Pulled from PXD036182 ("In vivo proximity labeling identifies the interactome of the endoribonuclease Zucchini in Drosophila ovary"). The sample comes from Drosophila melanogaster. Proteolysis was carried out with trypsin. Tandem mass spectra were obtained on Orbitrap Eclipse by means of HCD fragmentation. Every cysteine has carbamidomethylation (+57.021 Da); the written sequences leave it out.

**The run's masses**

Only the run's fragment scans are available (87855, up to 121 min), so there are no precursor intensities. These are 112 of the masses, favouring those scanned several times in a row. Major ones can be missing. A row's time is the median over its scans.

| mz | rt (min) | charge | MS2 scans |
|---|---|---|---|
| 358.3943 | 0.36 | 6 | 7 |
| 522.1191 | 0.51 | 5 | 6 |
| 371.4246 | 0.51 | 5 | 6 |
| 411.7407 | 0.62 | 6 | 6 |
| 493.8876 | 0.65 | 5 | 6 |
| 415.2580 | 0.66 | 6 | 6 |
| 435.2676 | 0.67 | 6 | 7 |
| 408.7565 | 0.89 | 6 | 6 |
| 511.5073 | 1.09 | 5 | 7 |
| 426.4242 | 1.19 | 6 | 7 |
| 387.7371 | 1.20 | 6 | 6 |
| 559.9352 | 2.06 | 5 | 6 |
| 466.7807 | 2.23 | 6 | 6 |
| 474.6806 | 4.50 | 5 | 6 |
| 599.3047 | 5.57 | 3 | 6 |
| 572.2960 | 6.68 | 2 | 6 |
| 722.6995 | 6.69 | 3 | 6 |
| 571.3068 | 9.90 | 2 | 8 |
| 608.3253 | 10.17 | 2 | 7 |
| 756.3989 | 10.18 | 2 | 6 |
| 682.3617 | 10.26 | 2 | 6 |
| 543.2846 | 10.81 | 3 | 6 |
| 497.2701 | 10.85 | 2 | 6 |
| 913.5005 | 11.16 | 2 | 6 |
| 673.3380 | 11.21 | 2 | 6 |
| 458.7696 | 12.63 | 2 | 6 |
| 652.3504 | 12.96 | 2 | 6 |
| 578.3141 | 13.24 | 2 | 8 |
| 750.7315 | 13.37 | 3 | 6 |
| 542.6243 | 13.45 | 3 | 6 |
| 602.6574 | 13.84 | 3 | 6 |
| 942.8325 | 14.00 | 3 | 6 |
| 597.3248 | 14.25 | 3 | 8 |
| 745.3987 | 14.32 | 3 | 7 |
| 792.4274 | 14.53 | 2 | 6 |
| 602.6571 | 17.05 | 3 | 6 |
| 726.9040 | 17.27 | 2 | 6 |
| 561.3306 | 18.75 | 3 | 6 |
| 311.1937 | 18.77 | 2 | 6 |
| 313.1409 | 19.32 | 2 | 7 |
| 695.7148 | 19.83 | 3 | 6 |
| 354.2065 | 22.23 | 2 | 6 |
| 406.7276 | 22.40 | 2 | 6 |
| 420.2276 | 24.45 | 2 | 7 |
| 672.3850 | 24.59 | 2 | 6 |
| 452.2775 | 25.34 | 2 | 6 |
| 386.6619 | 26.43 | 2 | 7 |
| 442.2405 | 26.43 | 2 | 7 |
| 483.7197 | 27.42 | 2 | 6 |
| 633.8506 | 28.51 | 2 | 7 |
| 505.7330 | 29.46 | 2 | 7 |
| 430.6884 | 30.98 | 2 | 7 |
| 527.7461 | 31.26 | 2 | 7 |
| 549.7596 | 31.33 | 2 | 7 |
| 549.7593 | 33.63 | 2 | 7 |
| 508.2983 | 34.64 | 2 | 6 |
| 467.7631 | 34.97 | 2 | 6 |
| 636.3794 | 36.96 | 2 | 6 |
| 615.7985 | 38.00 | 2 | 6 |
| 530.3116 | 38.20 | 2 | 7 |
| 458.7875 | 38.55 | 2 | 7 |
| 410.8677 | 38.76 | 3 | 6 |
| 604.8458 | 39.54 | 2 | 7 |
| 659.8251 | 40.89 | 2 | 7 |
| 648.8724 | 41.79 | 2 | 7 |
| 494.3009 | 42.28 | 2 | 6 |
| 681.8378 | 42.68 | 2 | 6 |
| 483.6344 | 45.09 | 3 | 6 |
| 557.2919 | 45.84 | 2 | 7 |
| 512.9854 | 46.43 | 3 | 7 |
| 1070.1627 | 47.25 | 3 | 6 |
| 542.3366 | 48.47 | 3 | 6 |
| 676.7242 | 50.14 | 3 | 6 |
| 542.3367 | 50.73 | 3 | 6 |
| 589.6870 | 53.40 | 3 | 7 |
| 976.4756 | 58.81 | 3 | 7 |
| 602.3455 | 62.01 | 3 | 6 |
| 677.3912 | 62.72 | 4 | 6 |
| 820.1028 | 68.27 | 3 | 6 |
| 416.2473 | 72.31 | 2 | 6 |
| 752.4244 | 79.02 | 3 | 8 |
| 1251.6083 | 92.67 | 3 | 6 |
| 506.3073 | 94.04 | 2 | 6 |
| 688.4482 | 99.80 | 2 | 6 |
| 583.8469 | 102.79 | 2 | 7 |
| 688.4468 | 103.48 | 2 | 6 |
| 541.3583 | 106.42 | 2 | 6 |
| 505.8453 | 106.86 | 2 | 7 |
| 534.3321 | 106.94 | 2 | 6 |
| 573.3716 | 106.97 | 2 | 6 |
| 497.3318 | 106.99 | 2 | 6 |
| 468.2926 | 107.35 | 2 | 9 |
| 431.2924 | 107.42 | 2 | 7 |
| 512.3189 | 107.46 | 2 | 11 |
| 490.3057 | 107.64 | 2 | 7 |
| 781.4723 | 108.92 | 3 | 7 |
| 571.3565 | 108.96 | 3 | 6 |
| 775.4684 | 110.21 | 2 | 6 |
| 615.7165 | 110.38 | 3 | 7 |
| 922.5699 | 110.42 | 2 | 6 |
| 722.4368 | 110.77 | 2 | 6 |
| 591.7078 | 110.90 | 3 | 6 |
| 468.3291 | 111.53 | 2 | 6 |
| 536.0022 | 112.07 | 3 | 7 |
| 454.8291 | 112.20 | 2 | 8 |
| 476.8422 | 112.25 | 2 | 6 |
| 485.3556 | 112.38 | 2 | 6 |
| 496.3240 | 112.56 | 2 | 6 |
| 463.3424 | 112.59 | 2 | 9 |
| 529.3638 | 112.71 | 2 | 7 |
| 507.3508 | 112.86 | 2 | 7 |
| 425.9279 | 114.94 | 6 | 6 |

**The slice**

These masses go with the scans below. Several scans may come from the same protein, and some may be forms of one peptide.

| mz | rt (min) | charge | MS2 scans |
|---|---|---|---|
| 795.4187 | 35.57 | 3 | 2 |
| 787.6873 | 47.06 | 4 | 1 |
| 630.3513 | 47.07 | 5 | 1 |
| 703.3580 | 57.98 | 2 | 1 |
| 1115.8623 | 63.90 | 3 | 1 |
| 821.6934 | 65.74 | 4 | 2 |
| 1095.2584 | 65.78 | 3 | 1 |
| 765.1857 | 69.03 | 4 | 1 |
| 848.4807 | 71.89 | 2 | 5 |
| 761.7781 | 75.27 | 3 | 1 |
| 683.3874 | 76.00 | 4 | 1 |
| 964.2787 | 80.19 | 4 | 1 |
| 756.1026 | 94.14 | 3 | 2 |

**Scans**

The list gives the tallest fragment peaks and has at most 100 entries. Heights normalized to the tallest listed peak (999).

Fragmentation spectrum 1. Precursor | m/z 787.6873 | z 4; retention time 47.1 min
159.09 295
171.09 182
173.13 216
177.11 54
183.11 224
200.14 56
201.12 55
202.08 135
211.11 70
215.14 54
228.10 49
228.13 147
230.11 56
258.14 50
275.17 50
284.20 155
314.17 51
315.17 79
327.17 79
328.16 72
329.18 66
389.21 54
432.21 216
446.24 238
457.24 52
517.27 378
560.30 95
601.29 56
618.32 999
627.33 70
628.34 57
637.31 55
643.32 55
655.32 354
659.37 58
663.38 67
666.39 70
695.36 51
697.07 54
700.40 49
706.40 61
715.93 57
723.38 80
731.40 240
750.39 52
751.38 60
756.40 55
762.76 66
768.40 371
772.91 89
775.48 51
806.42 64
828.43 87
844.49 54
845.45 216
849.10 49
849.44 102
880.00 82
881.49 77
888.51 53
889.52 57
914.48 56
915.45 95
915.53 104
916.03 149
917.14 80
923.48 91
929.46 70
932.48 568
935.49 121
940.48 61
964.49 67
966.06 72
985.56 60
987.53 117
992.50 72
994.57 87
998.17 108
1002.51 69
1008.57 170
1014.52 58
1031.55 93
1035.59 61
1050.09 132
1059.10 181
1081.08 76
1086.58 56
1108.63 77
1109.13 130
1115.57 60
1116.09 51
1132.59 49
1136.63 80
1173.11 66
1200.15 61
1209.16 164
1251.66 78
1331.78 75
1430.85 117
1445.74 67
Proposed peptides: {"LGLLLQHNKSNIVKEAAWTVSNITAGNQK": "confident"}
Source protein: Importin subunit alpha (Pen, P52295)
Interpreted peaks: 275.17 -> y2, 389.21 -> y3, 446.24 -> y4, 517.27 -> y5, 618.32 -> y6, 731.40 -> y7, 845.45 -> y8, 932.48 -> y9, 1031.55 -> y10, 1132.59 -> y11, 695.36 -> y13²⁺, 284.20 -> b3, 775.48 -> b7, 889.52 -> b8, 1331.78 -> b12, 666.39 -> b12²⁺, 1430.85 -> b13, 715.93 -> b13²⁺, 844.49 -> b15²⁺, 915.53 -> b17²⁺, 1008.57 -> b18²⁺, 1059.10 -> b19²⁺, 706.40 -> b19³⁺, 1108.63 -> b20²⁺, 258.14 -> y2-NH3, 601.29 -> y6-NH3, 828.43 -> y8-NH3, 914.48 -> y9-H2O, 915.45 -> y9-NH3, 1014.52 -> y10-NH3, 1115.57 -> y11-NH3, 1050.09 -> b19-H2O²⁺, 173.13 -> TV-CO internal, 183.11 -> TV-H2O internal, 200.14 -> NI-CO internal, 201.12 -> TV internal, 202.08 -> SN internal, 215.14 -> IT internal, 228.13 -> NI internal, 230.11 -> TAG internal, 315.17 -> SNI internal, 329.18 -> KEA internal, 159.09 -> immonium W, 916.03 -> b17²⁺ 13C, 1109.13 -> b20²⁺ 13C

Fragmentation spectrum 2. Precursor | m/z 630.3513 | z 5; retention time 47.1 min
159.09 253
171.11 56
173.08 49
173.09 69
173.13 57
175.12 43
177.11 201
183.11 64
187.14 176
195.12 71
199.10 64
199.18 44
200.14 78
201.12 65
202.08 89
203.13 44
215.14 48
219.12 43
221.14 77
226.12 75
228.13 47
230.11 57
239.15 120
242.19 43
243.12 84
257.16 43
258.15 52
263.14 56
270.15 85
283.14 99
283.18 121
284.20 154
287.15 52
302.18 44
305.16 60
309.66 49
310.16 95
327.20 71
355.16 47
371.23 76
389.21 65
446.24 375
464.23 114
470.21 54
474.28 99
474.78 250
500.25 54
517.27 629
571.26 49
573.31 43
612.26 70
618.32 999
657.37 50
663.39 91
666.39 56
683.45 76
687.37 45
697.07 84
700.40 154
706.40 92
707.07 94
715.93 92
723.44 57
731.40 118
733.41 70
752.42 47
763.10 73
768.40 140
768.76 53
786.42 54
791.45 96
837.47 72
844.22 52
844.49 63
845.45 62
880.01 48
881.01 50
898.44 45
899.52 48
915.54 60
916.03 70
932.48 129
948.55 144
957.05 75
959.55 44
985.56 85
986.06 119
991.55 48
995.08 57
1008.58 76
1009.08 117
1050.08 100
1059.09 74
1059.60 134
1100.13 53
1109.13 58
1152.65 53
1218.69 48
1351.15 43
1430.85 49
Same neutral mass as scan 1, at another charge and at about the same time. The peaks in common include that scan's b19³⁺, y3, y4, y5, y6, y7, y8 and y9.
Proposed peptides: {"LGLLLQHNKSNIVKEAAWTVSNITAGNQK": "confident"}
Source protein: Importin subunit alpha (Pen, P52295)
Interpreted peaks: 389.21 -> y3, 446.24 -> y4, 517.27 -> y5, 618.32 -> y6, 309.66 -> y6²⁺, 731.40 -> y7, 845.45 -> y8, 932.48 -> y9, 171.11 -> b2, 284.20 -> b3, 1218.69 -> b11, 666.39 -> b12²⁺, 1430.85 -> b13, 715.93 -> b13²⁺, 880.01 -> b16²⁺, 1008.58 -> b18²⁺, 1059.09 -> b19²⁺, 706.40 -> b19³⁺, 257.16 -> y2-H2O, 258.15 -> y2-NH3, 500.25 -> y5-NH3, 1050.08 -> b19-H2O²⁺, 230.11 -> TAG internal, 327.20 -> NIV internal, 159.09 -> immonium W, 1009.08 -> b18²⁺ 13C, 1059.60 -> b19²⁺ 13C

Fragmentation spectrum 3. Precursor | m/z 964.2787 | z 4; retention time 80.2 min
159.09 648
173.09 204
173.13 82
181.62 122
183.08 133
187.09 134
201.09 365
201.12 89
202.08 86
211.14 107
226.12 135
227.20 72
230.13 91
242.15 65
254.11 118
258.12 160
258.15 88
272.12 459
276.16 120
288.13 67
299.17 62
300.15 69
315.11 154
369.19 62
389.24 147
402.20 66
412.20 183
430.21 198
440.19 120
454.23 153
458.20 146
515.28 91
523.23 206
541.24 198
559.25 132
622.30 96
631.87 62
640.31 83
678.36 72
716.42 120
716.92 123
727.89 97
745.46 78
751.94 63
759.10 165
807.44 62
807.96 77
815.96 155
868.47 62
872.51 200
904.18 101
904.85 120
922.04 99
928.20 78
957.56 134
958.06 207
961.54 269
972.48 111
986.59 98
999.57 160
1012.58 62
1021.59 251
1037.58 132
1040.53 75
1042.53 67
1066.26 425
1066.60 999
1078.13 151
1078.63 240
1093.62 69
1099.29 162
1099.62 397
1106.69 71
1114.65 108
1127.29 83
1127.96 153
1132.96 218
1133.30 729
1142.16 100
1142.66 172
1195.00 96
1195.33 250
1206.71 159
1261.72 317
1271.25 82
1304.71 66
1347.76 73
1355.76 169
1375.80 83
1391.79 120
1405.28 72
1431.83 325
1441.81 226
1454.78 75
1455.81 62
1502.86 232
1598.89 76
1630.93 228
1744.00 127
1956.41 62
Proposed peptides: {"EAAWTVSNITAGNQKQIQAVIQAGIFQQLRTVLEK": "confident"}
Source protein: Importin subunit alpha (Pen, P52295)
Interpreted peaks: 276.16 -> y2, 389.24 -> y3, 745.46 -> y6, 986.59 -> y8, 1114.65 -> y9, 1261.72 -> y10, 1431.83 -> y12, 716.42 -> y12²⁺, 1502.86 -> y13, 751.94 -> y13²⁺, 1630.93 -> y14, 815.96 -> y14²⁺, 1744.00 -> y15, 872.51 -> y15²⁺, 922.04 -> y16²⁺, 957.56 -> y17²⁺, 1021.59 -> y18²⁺, 1078.13 -> y19²⁺, 1142.16 -> y20²⁺, 1355.76 -> y24²⁺, 904.18 -> y24³⁺, 1441.81 -> y26²⁺, 961.54 -> y26³⁺, 1598.89 -> y29²⁺, 1066.26 -> y29³⁺, 1099.29 -> y30³⁺, 1132.96 -> y31³⁺, 1195.00 -> y32³⁺, 201.09 -> b2, 272.12 -> b3, 458.20 -> b4, 559.25 -> b5, 972.48 -> b9, 258.15 -> y2-H2O, 1012.58 -> y18-H2O²⁺, 183.08 -> b2-H2O, 254.11 -> b3-H2O, 440.19 -> b4-H2O, 541.24 -> b5-H2O, 640.31 -> b6-H2O, 173.09 -> a2, 430.21 -> a4, 173.13 -> TV-CO internal, 201.12 -> TV internal, 202.08 -> SN internal, 230.13 -> AW-CO internal, 242.15 -> QI internal, 258.12 -> AW internal, 288.13 -> WT internal, 299.17 -> QAV internal, 402.20 -> TVSN internal, 159.09 -> immonium W, 716.92 -> y12²⁺ 13C, 958.06 -> y17²⁺ 13C, 1066.60 -> y29³⁺ 13C, 1078.63 -> y19²⁺ 13C, 1099.62 -> y30³⁺ 13C, 1133.30 -> y31³⁺ 13C, 1142.66 -> y20²⁺ 13C, 1195.33 -> y32³⁺ 13C

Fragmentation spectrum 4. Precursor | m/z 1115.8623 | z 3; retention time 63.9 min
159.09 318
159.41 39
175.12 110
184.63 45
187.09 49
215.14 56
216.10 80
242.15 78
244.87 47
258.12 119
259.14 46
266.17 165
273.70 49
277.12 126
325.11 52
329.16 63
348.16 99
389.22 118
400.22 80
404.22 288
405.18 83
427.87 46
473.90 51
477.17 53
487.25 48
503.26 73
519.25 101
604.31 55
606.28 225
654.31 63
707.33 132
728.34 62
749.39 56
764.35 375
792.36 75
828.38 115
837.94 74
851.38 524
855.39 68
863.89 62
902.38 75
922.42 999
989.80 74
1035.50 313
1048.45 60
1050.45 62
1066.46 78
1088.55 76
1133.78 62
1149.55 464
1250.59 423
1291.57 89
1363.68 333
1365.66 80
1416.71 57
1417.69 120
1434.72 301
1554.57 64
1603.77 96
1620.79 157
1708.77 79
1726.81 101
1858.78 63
Proposed peptides: {"FLQNTNNSM(ox)LQFEAAWALTNIASGTSDQTR": "confident"}
Source protein: Importin subunit alpha (Pen, P52295)
Interpreted peaks: 175.12 -> y1, 404.22 -> y3, 519.25 -> y4, 606.28 -> y5, 707.33 -> y6, 764.35 -> y7, 851.38 -> y8, 922.42 -> y9, 1035.50 -> y10, 1149.55 -> y11, 1250.59 -> y12, 1363.68 -> y13, 1434.72 -> y14, 1620.79 -> y15, 389.22 -> b3, 503.26 -> b4, 604.31 -> b5, 1066.46 -> b9, 259.14 -> y2-NH3, 1416.71 -> y14-H2O, 1417.69 -> y14-NH3, 1603.77 -> y15-NH3, 1048.45 -> b9-H2O, 1708.77 -> b15-NH3, 215.14 -> LT internal, 216.10 -> NT internal, 242.15 -> LQ internal, 258.12 -> AW internal, 277.12 -> FE internal, 329.16 -> AAW internal, 348.16 -> SM(ox)L internal, 400.22 -> ALTN internal, 405.18 -> QFE internal, 159.09 -> immonium W

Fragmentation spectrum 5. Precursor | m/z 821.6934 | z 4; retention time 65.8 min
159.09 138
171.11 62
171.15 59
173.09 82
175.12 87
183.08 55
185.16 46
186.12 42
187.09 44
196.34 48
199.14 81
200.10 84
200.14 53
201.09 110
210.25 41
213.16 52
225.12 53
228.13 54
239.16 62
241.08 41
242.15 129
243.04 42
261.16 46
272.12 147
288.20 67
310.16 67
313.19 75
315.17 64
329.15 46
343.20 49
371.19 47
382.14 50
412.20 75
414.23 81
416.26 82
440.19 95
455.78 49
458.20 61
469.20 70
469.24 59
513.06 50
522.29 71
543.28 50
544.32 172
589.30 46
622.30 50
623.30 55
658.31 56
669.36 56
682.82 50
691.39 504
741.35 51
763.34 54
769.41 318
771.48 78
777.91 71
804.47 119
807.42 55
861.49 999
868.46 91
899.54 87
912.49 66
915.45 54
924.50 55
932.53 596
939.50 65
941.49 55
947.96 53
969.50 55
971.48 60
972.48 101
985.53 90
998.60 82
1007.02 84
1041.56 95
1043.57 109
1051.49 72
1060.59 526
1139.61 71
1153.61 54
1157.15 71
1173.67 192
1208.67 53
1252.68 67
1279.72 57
Against scan 3, the neutral mass is about 570.34 Da lighter. The peaks in common include scan 3's b2, b3, b4 and b9. Shifted by that mass: scan 3's y6 to 175.12 (y1 here), y8 to 416.26 (y3 here), y9 to 544.32 (y4 here), y10 to 691.39 (y5 here), y12 to 861.49 (y7 here).
Proposed peptides: {"EAAWTVSNITAGNQKQIQAVIQAGIFQQLR": "confident"}
Source protein: Importin subunit alpha (Pen, P52295)
Interpreted peaks: 175.12 -> y1, 288.20 -> y2, 416.26 -> y3, 544.32 -> y4, 691.39 -> y5, 804.47 -> y6, 861.49 -> y7, 932.53 -> y8, 1060.59 -> y9, 1173.67 -> y10, 201.09 -> b2, 272.12 -> b3, 458.20 -> b4, 658.31 -> b6, 972.48 -> b9, 1043.57 -> y9-NH3, 183.08 -> b2-H2O, 440.19 -> b4-H2O, 173.09 -> a2, 171.11 -> AV internal, 185.16 -> VI-CO internal, 200.10 -> QA internal, 200.14 -> NI-CO internal, 213.16 -> VI internal, 228.13 -> NI internal, 242.15 -> QI internal, 261.16 -> IF internal, 313.19 -> IQA internal, 315.17 -> SNI internal, 343.20 -> ITAG internal, 414.23 -> VSNI internal, 159.09 -> immonium W

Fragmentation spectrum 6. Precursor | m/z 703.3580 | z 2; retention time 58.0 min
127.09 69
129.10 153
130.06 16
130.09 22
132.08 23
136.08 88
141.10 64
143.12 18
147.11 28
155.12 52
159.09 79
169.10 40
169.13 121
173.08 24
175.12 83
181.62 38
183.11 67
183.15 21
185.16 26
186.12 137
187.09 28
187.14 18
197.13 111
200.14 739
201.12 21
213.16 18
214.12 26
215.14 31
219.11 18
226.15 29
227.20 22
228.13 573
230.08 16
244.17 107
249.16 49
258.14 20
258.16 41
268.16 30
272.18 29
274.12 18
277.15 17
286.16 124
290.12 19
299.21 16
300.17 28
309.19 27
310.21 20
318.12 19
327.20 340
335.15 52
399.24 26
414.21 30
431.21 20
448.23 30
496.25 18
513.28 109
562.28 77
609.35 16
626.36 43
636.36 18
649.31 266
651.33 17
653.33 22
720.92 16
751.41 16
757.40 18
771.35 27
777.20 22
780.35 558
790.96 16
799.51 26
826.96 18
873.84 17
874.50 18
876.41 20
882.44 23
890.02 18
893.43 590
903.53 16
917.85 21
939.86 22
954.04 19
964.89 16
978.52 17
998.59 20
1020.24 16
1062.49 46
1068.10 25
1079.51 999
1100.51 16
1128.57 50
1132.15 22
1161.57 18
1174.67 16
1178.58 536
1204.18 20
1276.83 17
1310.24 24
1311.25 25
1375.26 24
Proposed peptides: {"NIVWLMSNLCR": "confident"}
Source protein: Importin subunit alpha (Pen, P52295)
Interpreted peaks: 175.12 -> y1, 335.15 -> y2, 448.23 -> y3, 562.28 -> y4, 649.31 -> y5, 780.35 -> y6, 893.43 -> y7, 1079.51 -> y8, 1178.58 -> y9, 228.13 -> b2, 327.20 -> b3, 513.28 -> b4, 626.36 -> b5, 757.40 -> b6, 318.12 -> y2-NH3, 431.21 -> y3-NH3, 1062.49 -> y8-NH3, 309.19 -> b3-H2O, 496.25 -> b4-NH3, 200.14 -> a2, 299.21 -> a3, 185.16 -> IV-CO internal, 213.16 -> IV internal, 258.16 -> VW-CO internal, 272.18 -> WL-CO internal, 274.12 -> LC internal, 286.16 -> VW internal, 300.17 -> WL internal, 399.24 -> IVW internal, 159.09 -> immonium W

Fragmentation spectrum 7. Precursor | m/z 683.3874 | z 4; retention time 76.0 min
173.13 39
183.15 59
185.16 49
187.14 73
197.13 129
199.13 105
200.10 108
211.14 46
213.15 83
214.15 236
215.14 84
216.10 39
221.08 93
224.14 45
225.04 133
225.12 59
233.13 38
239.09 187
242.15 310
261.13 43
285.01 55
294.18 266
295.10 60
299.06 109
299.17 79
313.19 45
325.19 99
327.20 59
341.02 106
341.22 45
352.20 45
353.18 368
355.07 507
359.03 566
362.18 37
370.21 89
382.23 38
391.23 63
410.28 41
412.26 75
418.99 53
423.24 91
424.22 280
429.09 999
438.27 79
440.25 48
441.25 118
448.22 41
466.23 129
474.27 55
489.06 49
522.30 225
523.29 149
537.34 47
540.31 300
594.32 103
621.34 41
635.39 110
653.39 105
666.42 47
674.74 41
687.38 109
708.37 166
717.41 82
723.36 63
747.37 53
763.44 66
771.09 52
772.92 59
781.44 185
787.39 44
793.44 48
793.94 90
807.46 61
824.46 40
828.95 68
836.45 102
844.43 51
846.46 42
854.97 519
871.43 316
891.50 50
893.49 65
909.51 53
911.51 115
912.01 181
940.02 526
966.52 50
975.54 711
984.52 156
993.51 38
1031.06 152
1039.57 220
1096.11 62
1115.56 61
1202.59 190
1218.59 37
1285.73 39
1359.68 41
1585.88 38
Proposed peptides: {"QIQAVIQAGIFQQLRTVLEKGDFK": "confident"}
Source protein: Importin subunit alpha (Pen, P52295)
Interpreted peaks: 294.18 -> y2, 466.23 -> y4, 594.32 -> y5, 723.36 -> y6, 836.45 -> y7, 717.41 -> y12²⁺, 781.44 -> y13²⁺, 854.97 -> y14²⁺, 911.51 -> y15²⁺, 940.02 -> y16²⁺, 975.54 -> y17²⁺, 1039.57 -> y18²⁺, 1096.11 -> y19²⁺, 242.15 -> b2, 370.21 -> b3, 441.25 -> b4, 540.31 -> b5, 653.39 -> b6, 909.51 -> b9, 448.22 -> y4-H2O, 772.92 -> y13-NH3²⁺, 846.46 -> y14-NH3²⁺, 1031.06 -> y18-NH3²⁺, 224.14 -> b2-H2O, 225.12 -> b2-NH3, 352.20 -> b3-H2O, 353.18 -> b3-NH3, 423.24 -> b4-H2O, 424.22 -> b4-NH3, 522.30 -> b5-H2O, 523.29 -> b5-NH3, 635.39 -> b6-H2O, 763.44 -> b7-H2O, 891.50 -> b9-H2O, 214.15 -> a2, 200.10 -> QA internal, 299.17 -> QAV internal, 313.19 -> IQA internal, 341.22 -> VIQ internal, 412.26 -> IQAV internal, 912.01 -> y15²⁺ 13C

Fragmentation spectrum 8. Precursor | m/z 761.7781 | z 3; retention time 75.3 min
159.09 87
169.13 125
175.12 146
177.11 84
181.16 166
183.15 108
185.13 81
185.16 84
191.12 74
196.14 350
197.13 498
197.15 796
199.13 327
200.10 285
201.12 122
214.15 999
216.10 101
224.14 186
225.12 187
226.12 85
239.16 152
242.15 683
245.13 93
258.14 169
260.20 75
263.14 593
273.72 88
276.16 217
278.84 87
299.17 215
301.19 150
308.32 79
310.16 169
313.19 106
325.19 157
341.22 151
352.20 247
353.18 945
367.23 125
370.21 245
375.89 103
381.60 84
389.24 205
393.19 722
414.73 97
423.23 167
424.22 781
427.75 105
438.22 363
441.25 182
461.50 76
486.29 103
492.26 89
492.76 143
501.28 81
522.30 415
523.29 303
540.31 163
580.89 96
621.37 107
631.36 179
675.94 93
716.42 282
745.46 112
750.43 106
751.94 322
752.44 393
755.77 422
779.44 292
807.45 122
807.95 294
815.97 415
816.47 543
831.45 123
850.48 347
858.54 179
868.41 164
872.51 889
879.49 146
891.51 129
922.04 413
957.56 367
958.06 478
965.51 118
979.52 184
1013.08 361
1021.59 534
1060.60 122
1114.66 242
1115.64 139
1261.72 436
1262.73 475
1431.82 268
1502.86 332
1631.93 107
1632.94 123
Relative to scan 7, this peptide measures about 447.21 Da lighter. Recurring here: that scan's b2, b3, b4 and b5. Moved by the same mass, divided by the ion's charge: scan 7's y6 to 276.16 (y2 here), y7 to 389.24 (y3 here), y14²⁺ to 631.36 (y10²⁺ here), y16²⁺ to 716.42 (y12²⁺ here), y17²⁺ to 751.94 (y13²⁺ here).
Proposed peptides: {"QIQAVIQAGIFQQLRTVLEK": "confident"}
Source protein: Importin subunit alpha (Pen, P52295)
Interpreted peaks: 276.16 -> y2, 389.24 -> y3, 745.46 -> y6, 858.54 -> y7, 1114.66 -> y9, 1261.72 -> y10, 631.36 -> y10²⁺, 1431.82 -> y12, 716.42 -> y12²⁺, 1502.86 -> y13, 751.94 -> y13²⁺, 815.97 -> y14²⁺, 872.51 -> y15²⁺, 922.04 -> y16²⁺, 957.56 -> y17²⁺, 1021.59 -> y18²⁺, 242.15 -> b2, 370.21 -> b3, 441.25 -> b4, 540.31 -> b5, 258.14 -> y2-H2O, 807.45 -> y14-NH3²⁺, 1013.08 -> y18-NH3²⁺, 224.14 -> b2-H2O, 225.12 -> b2-NH3, 352.20 -> b3-H2O, 353.18 -> b3-NH3, 423.23 -> b4-H2O, 424.22 -> b4-NH3, 522.30 -> b5-H2O, 523.29 -> b5-NH3, 891.51 -> b9-H2O, 1060.60 -> b19-NH3²⁺, 214.15 -> a2, 755.77 -> precursor-H2O³⁺, 200.10 -> QA internal, 201.12 -> TV internal, 299.17 -> QAV internal, 313.19 -> IQA internal, 341.22 -> VIQ internal, 752.44 -> y13²⁺ 13C, 816.47 -> y14²⁺ 13C, 958.06 -> y17²⁺ 13C, 1262.73 -> y10 13C

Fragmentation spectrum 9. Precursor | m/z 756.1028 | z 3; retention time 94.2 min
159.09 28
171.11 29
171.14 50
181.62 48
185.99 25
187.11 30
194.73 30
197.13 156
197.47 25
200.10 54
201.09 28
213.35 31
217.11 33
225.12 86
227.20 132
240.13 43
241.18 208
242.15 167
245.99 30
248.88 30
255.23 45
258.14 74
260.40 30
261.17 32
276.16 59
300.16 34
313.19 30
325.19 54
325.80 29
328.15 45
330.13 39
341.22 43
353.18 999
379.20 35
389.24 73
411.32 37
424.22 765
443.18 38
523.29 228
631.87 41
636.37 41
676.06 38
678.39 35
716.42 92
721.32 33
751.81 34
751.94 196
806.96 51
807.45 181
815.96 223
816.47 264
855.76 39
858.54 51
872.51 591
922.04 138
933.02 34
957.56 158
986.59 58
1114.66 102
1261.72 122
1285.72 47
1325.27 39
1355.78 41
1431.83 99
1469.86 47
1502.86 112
Against scan 8, this peptide measures about 17.03 Da lighter. The peaks in common include that scan's y12, y12²⁺, y13, y13²⁺, y14²⁺, y15²⁺, y16²⁺ and y17²⁺. Shifted by that mass: that scan's b2 to 225.12, b3 to 353.18, b4 to 424.22, b5 to 523.29.
Proposed peptides: {"(pyro)-QIQAVIQAGIFQQLRTVLEK": "confident"}
Source protein: Importin subunit alpha (Pen, P52295)
Interpreted peaks: 276.16 -> y2, 389.24 -> y3, 858.54 -> y7, 986.59 -> y8, 1114.66 -> y9, 1261.72 -> y10, 1431.83 -> y12, 716.42 -> y12²⁺, 1502.86 -> y13, 751.94 -> y13²⁺, 815.96 -> y14²⁺, 872.51 -> y15²⁺, 922.04 -> y16²⁺, 957.56 -> y17²⁺, 225.12 -> b2, 353.18 -> b3, 424.22 -> b4, 523.29 -> b5, 636.37 -> b6, 258.14 -> y2-H2O, 806.96 -> y14-H2O²⁺, 807.45 -> y14-NH3²⁺, 197.13 -> a2, 325.19 -> a3, 171.11 -> AV internal, 200.10 -> QA internal, 242.15 -> IQ internal, 313.19 -> IQA internal, 341.22 -> VIQ internal, 816.47 -> y14²⁺ 13C

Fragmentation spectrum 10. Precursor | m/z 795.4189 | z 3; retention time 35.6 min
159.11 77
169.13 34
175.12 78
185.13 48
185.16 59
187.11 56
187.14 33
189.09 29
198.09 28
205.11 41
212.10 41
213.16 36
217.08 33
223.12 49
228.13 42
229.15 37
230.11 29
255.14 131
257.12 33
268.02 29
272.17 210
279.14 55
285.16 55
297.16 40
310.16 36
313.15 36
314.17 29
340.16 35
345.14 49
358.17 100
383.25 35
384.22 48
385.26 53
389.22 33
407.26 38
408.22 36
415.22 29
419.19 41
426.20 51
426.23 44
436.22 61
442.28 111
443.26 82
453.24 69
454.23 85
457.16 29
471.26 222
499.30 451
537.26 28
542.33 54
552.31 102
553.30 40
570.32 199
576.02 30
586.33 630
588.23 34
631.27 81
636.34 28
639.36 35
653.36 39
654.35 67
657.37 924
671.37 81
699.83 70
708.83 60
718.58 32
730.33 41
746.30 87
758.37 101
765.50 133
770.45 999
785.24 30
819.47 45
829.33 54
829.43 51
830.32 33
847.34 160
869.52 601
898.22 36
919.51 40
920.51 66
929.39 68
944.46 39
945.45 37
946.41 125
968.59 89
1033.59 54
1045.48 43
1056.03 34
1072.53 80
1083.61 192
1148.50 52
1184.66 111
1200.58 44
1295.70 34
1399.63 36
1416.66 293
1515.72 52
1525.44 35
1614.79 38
Proposed peptides: {"SVGNIVTGTDQQTDVVIASGGLPR": "confident"}
Source protein: Importin subunit alpha (Pen, P52295)
Interpreted peaks: 175.12 -> y1, 272.17 -> y2, 385.26 -> y3, 442.28 -> y4, 499.30 -> y5, 586.33 -> y6, 657.37 -> y7, 770.45 -> y8, 869.52 -> y9, 968.59 -> y10, 1083.61 -> y11, 1184.66 -> y12, 187.11 -> b2, 358.17 -> b4, 471.26 -> b5, 570.32 -> b6, 671.37 -> b7, 829.43 -> b9, 944.46 -> b10, 1072.53 -> b11, 1200.58 -> b12, 1416.66 -> b14, 1515.72 -> b15, 1614.79 -> b16, 255.14 -> y2-NH3, 285.16 -> y6-NH3²⁺, 639.36 -> y7-H2O, 1295.70 -> y13-NH3, 340.16 -> b4-H2O, 453.24 -> b5-H2O, 454.23 -> b5-NH3, 552.31 -> b6-H2O, 553.30 -> b6-NH3, 653.36 -> b7-H2O, 654.35 -> b7-NH3, 1399.63 -> b14-NH3, 159.11 -> a2, 443.26 -> a5, 542.33 -> a6, 185.13 -> IA internal, 185.16 -> IV-CO internal, 189.09 -> TD-CO internal, 212.10 -> QT-H2O internal, 213.16 -> IV internal, 217.08 -> TD internal, 228.13 -> NI internal, 230.11 -> QT internal, 257.12 -> QQ internal, 314.17 -> DVV internal, 345.14 -> TDQ internal, 384.22 -> VGNI internal, 415.22 -> TDVV internal

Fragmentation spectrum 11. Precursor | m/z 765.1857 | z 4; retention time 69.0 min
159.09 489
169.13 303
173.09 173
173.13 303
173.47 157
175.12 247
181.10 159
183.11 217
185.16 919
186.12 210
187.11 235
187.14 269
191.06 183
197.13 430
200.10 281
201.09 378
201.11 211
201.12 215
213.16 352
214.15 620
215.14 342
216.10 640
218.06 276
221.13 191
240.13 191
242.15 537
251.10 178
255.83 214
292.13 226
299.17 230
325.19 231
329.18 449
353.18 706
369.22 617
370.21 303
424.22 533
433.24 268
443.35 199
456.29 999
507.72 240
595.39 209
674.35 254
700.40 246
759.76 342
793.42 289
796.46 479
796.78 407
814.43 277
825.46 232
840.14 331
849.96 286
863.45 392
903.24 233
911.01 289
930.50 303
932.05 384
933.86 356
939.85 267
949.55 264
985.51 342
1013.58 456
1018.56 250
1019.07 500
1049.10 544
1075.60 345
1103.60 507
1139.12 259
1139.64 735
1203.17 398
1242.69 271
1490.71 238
Relative to scan 7, this peptide measures about 327.19 Da heavier. The peaks in common include scan 7's b2 and b3. Shifted by that mass, divided by the ion's charge: that scan's y4 to 793.42 (y7 here), y14²⁺ to 1018.56 (y17²⁺ here), y16²⁺ to 1103.60 (y19²⁺ here), y17²⁺ to 1139.12 (y20²⁺ here), y18²⁺ to 1203.17 (y21²⁺ here).
Proposed peptides: {"QIQAVIQAGIFQQLRTVLEKGDFKAQK": "probable"}
Source protein: Importin subunit alpha (Pen, P52295)
Interpreted peaks: 793.42 -> y7, 1018.56 -> y17²⁺, 1103.60 -> y19²⁺, 1139.12 -> y20²⁺, 759.76 -> y20³⁺, 1203.17 -> y21²⁺, 840.14 -> y22³⁺, 242.15 -> b2, 370.21 -> b3, 329.18 -> y3-NH3, 456.29 -> y4-H2O, 353.18 -> b3-NH3, 424.22 -> b4-NH3, 214.15 -> a2, 299.17 -> QAV internal, 1019.07 -> y17²⁺ 13C

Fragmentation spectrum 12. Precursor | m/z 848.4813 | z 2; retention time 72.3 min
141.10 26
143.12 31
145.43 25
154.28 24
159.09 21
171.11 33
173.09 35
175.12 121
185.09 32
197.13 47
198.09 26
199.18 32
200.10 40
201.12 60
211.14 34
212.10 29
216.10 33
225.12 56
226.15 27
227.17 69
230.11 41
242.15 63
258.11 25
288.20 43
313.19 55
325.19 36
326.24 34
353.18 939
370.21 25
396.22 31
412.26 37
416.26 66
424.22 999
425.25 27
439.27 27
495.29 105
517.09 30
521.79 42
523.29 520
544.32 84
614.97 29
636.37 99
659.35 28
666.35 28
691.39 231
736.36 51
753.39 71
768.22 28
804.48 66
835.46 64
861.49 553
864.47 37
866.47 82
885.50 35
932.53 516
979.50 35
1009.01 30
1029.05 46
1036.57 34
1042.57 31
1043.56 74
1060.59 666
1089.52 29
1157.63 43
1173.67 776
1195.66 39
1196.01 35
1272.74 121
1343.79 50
Relative to scan 9, this peptide measures about 570.34 Da lighter. Recurring here: scan 9's b2, b3, b4, b5 and b6. Moved by the same mass: that scan's y7 to 288.20 (y2 here), y8 to 416.26 (y3 here), y9 to 544.32 (y4 here), y10 to 691.39 (y5 here), y12 to 861.49 (y7 here).
Proposed peptides: {"(pyro)-QIQAVIQAGIFQQLR": "confident"}
Source protein: Importin subunit alpha (Pen, P52295)
Interpreted peaks: 175.12 -> y1, 288.20 -> y2, 416.26 -> y3, 544.32 -> y4, 691.39 -> y5, 804.48 -> y6, 861.49 -> y7, 932.53 -> y8, 1060.59 -> y9, 1173.67 -> y10, 1272.74 -> y11, 1343.79 -> y12, 225.12 -> b2, 353.18 -> b3, 424.22 -> b4, 523.29 -> b5, 636.37 -> b6, 835.46 -> b8, 1043.56 -> y9-NH3, 197.13 -> a2, 325.19 -> a3, 396.22 -> a4, 495.29 -> a5, 143.12 -> AV-CO internal, 171.11 -> AV internal, 200.10 -> QA internal, 242.15 -> IQ internal, 313.19 -> IQA internal, 412.26 -> IQAV internal

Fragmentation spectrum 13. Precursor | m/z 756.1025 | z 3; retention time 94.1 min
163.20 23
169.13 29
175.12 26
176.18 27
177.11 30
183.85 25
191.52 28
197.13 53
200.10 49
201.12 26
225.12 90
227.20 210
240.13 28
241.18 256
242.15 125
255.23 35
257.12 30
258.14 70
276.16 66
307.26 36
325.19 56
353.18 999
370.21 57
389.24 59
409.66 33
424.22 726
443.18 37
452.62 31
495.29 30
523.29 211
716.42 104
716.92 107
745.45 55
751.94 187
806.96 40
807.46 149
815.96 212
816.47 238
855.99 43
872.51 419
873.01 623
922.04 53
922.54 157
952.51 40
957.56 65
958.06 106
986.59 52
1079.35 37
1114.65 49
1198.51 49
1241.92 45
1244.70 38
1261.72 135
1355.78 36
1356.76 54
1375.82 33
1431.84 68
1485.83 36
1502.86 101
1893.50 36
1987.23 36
The same precursor as scan 9 and at about the same time. The peaks in common include that scan's y12, y12²⁺, y13, y13²⁺, y14²⁺, y15²⁺, y16²⁺ and y17²⁺.
Proposed peptides: {"(pyro)-QIQAVIQAGIFQQLRTVLEK": "confident"}
Source protein: Importin subunit alpha (Pen, P52295)
Interpreted peaks: 276.16 -> y2, 389.24 -> y3, 745.45 -> y6, 986.59 -> y8, 1114.65 -> y9, 1261.72 -> y10, 1431.84 -> y12, 716.42 -> y12²⁺, 1502.86 -> y13, 751.94 -> y13²⁺, 815.96 -> y14²⁺, 872.51 -> y15²⁺, 922.04 -> y16²⁺, 957.56 -> y17²⁺, 225.12 -> b2, 353.18 -> b3, 424.22 -> b4, 523.29 -> b5, 258.14 -> y2-H2O, 1244.70 -> y10-NH3, 1485.83 -> y13-NH3, 806.96 -> y14-H2O²⁺, 807.46 -> y14-NH3²⁺, 197.13 -> a2, 325.19 -> a3, 495.29 -> a5, 200.10 -> QA internal, 201.12 -> TV internal, 242.15 -> IQ internal, 257.12 -> QQ internal, 370.21 -> QQL internal, 716.92 -> y12²⁺ 13C, 816.47 -> y14²⁺ 13C, 873.01 -> y15²⁺ 13C, 958.06 -> y17²⁺ 13C

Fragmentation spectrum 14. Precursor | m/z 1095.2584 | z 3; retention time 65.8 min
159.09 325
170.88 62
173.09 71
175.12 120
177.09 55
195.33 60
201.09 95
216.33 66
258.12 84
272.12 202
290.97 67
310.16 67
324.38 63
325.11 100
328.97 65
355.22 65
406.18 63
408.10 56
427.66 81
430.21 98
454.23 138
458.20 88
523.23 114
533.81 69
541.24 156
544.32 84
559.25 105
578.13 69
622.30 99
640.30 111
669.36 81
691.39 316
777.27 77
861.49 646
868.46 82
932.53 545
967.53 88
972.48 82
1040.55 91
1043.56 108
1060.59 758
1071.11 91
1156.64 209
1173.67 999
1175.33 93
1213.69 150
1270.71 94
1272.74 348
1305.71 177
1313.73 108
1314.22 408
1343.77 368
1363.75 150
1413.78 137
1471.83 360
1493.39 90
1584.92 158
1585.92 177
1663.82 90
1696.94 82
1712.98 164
The same neutral mass as scan 5, in a different charge state and at about the same time. Shared peaks include scan 5's b9, y1, y4, y5, y7, y8, y9 and y10.
Proposed peptides: {"EAAWTVSNITAGNQKQIQAVIQAGIFQQLR": "confident"}
Source protein: Importin subunit alpha (Pen, P52295)
Interpreted peaks: 175.12 -> y1, 544.32 -> y4, 691.39 -> y5, 861.49 -> y7, 932.53 -> y8, 1060.59 -> y9, 1173.67 -> y10, 1272.74 -> y11, 1343.77 -> y12, 1471.83 -> y13, 1584.92 -> y14, 1712.98 -> y15, 1156.64 -> y21²⁺, 1413.78 -> y26²⁺, 201.09 -> b2, 272.12 -> b3, 458.20 -> b4, 559.25 -> b5, 972.48 -> b9, 1043.56 -> y9-NH3, 541.24 -> b5-H2O, 640.30 -> b6-H2O, 173.09 -> a2, 430.21 -> a4, 258.12 -> AW internal, 159.09 -> immonium W, 1585.92 -> y14 13C

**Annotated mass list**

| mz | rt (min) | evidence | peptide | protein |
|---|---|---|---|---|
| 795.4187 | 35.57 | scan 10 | SVGNIVTGTDQQTDVVIASGGLPR | Pen |
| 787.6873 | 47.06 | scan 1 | LGLLLQHNKSNIVKEAAWTVSNITAGNQK | Pen |
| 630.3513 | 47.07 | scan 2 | LGLLLQHNKSNIVKEAAWTVSNITAGNQK | Pen |
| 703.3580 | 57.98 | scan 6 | NIVWLMSNLCR | Pen |
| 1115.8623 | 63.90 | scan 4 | FLQNTNNSM(ox)LQFEAAWALTNIASGTSDQTR | Pen |
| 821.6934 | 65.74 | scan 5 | EAAWTVSNITAGNQKQIQAVIQAGIFQQLR | Pen |
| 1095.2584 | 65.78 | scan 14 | EAAWTVSNITAGNQKQIQAVIQAGIFQQLR | Pen |
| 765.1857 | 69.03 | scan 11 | QIQAVIQAGIFQQLRTVLEKGDFKAQK | Pen |
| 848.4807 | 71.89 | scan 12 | (pyro)-QIQAVIQAGIFQQLR | Pen |
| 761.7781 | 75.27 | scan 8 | QIQAVIQAGIFQQLRTVLEK | Pen |
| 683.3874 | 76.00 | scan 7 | QIQAVIQAGIFQQLRTVLEKGDFK | Pen |
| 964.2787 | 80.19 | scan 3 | EAAWTVSNITAGNQKQIQAVIQAGIFQQLRTVLEK | Pen |
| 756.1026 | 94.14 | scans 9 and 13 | (pyro)-QIQAVIQAGIFQQLRTVLEK | Pen |

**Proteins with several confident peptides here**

- Scans 1, 2, 3, 4, 5, 6, 7, 8, 9, 10, 11, 12, 13 and 14: 10 peptides of Importin subunit alpha (Pen, P52295). These scans cover residues 120-149, 217-227 and 305-384 of its 522 residues.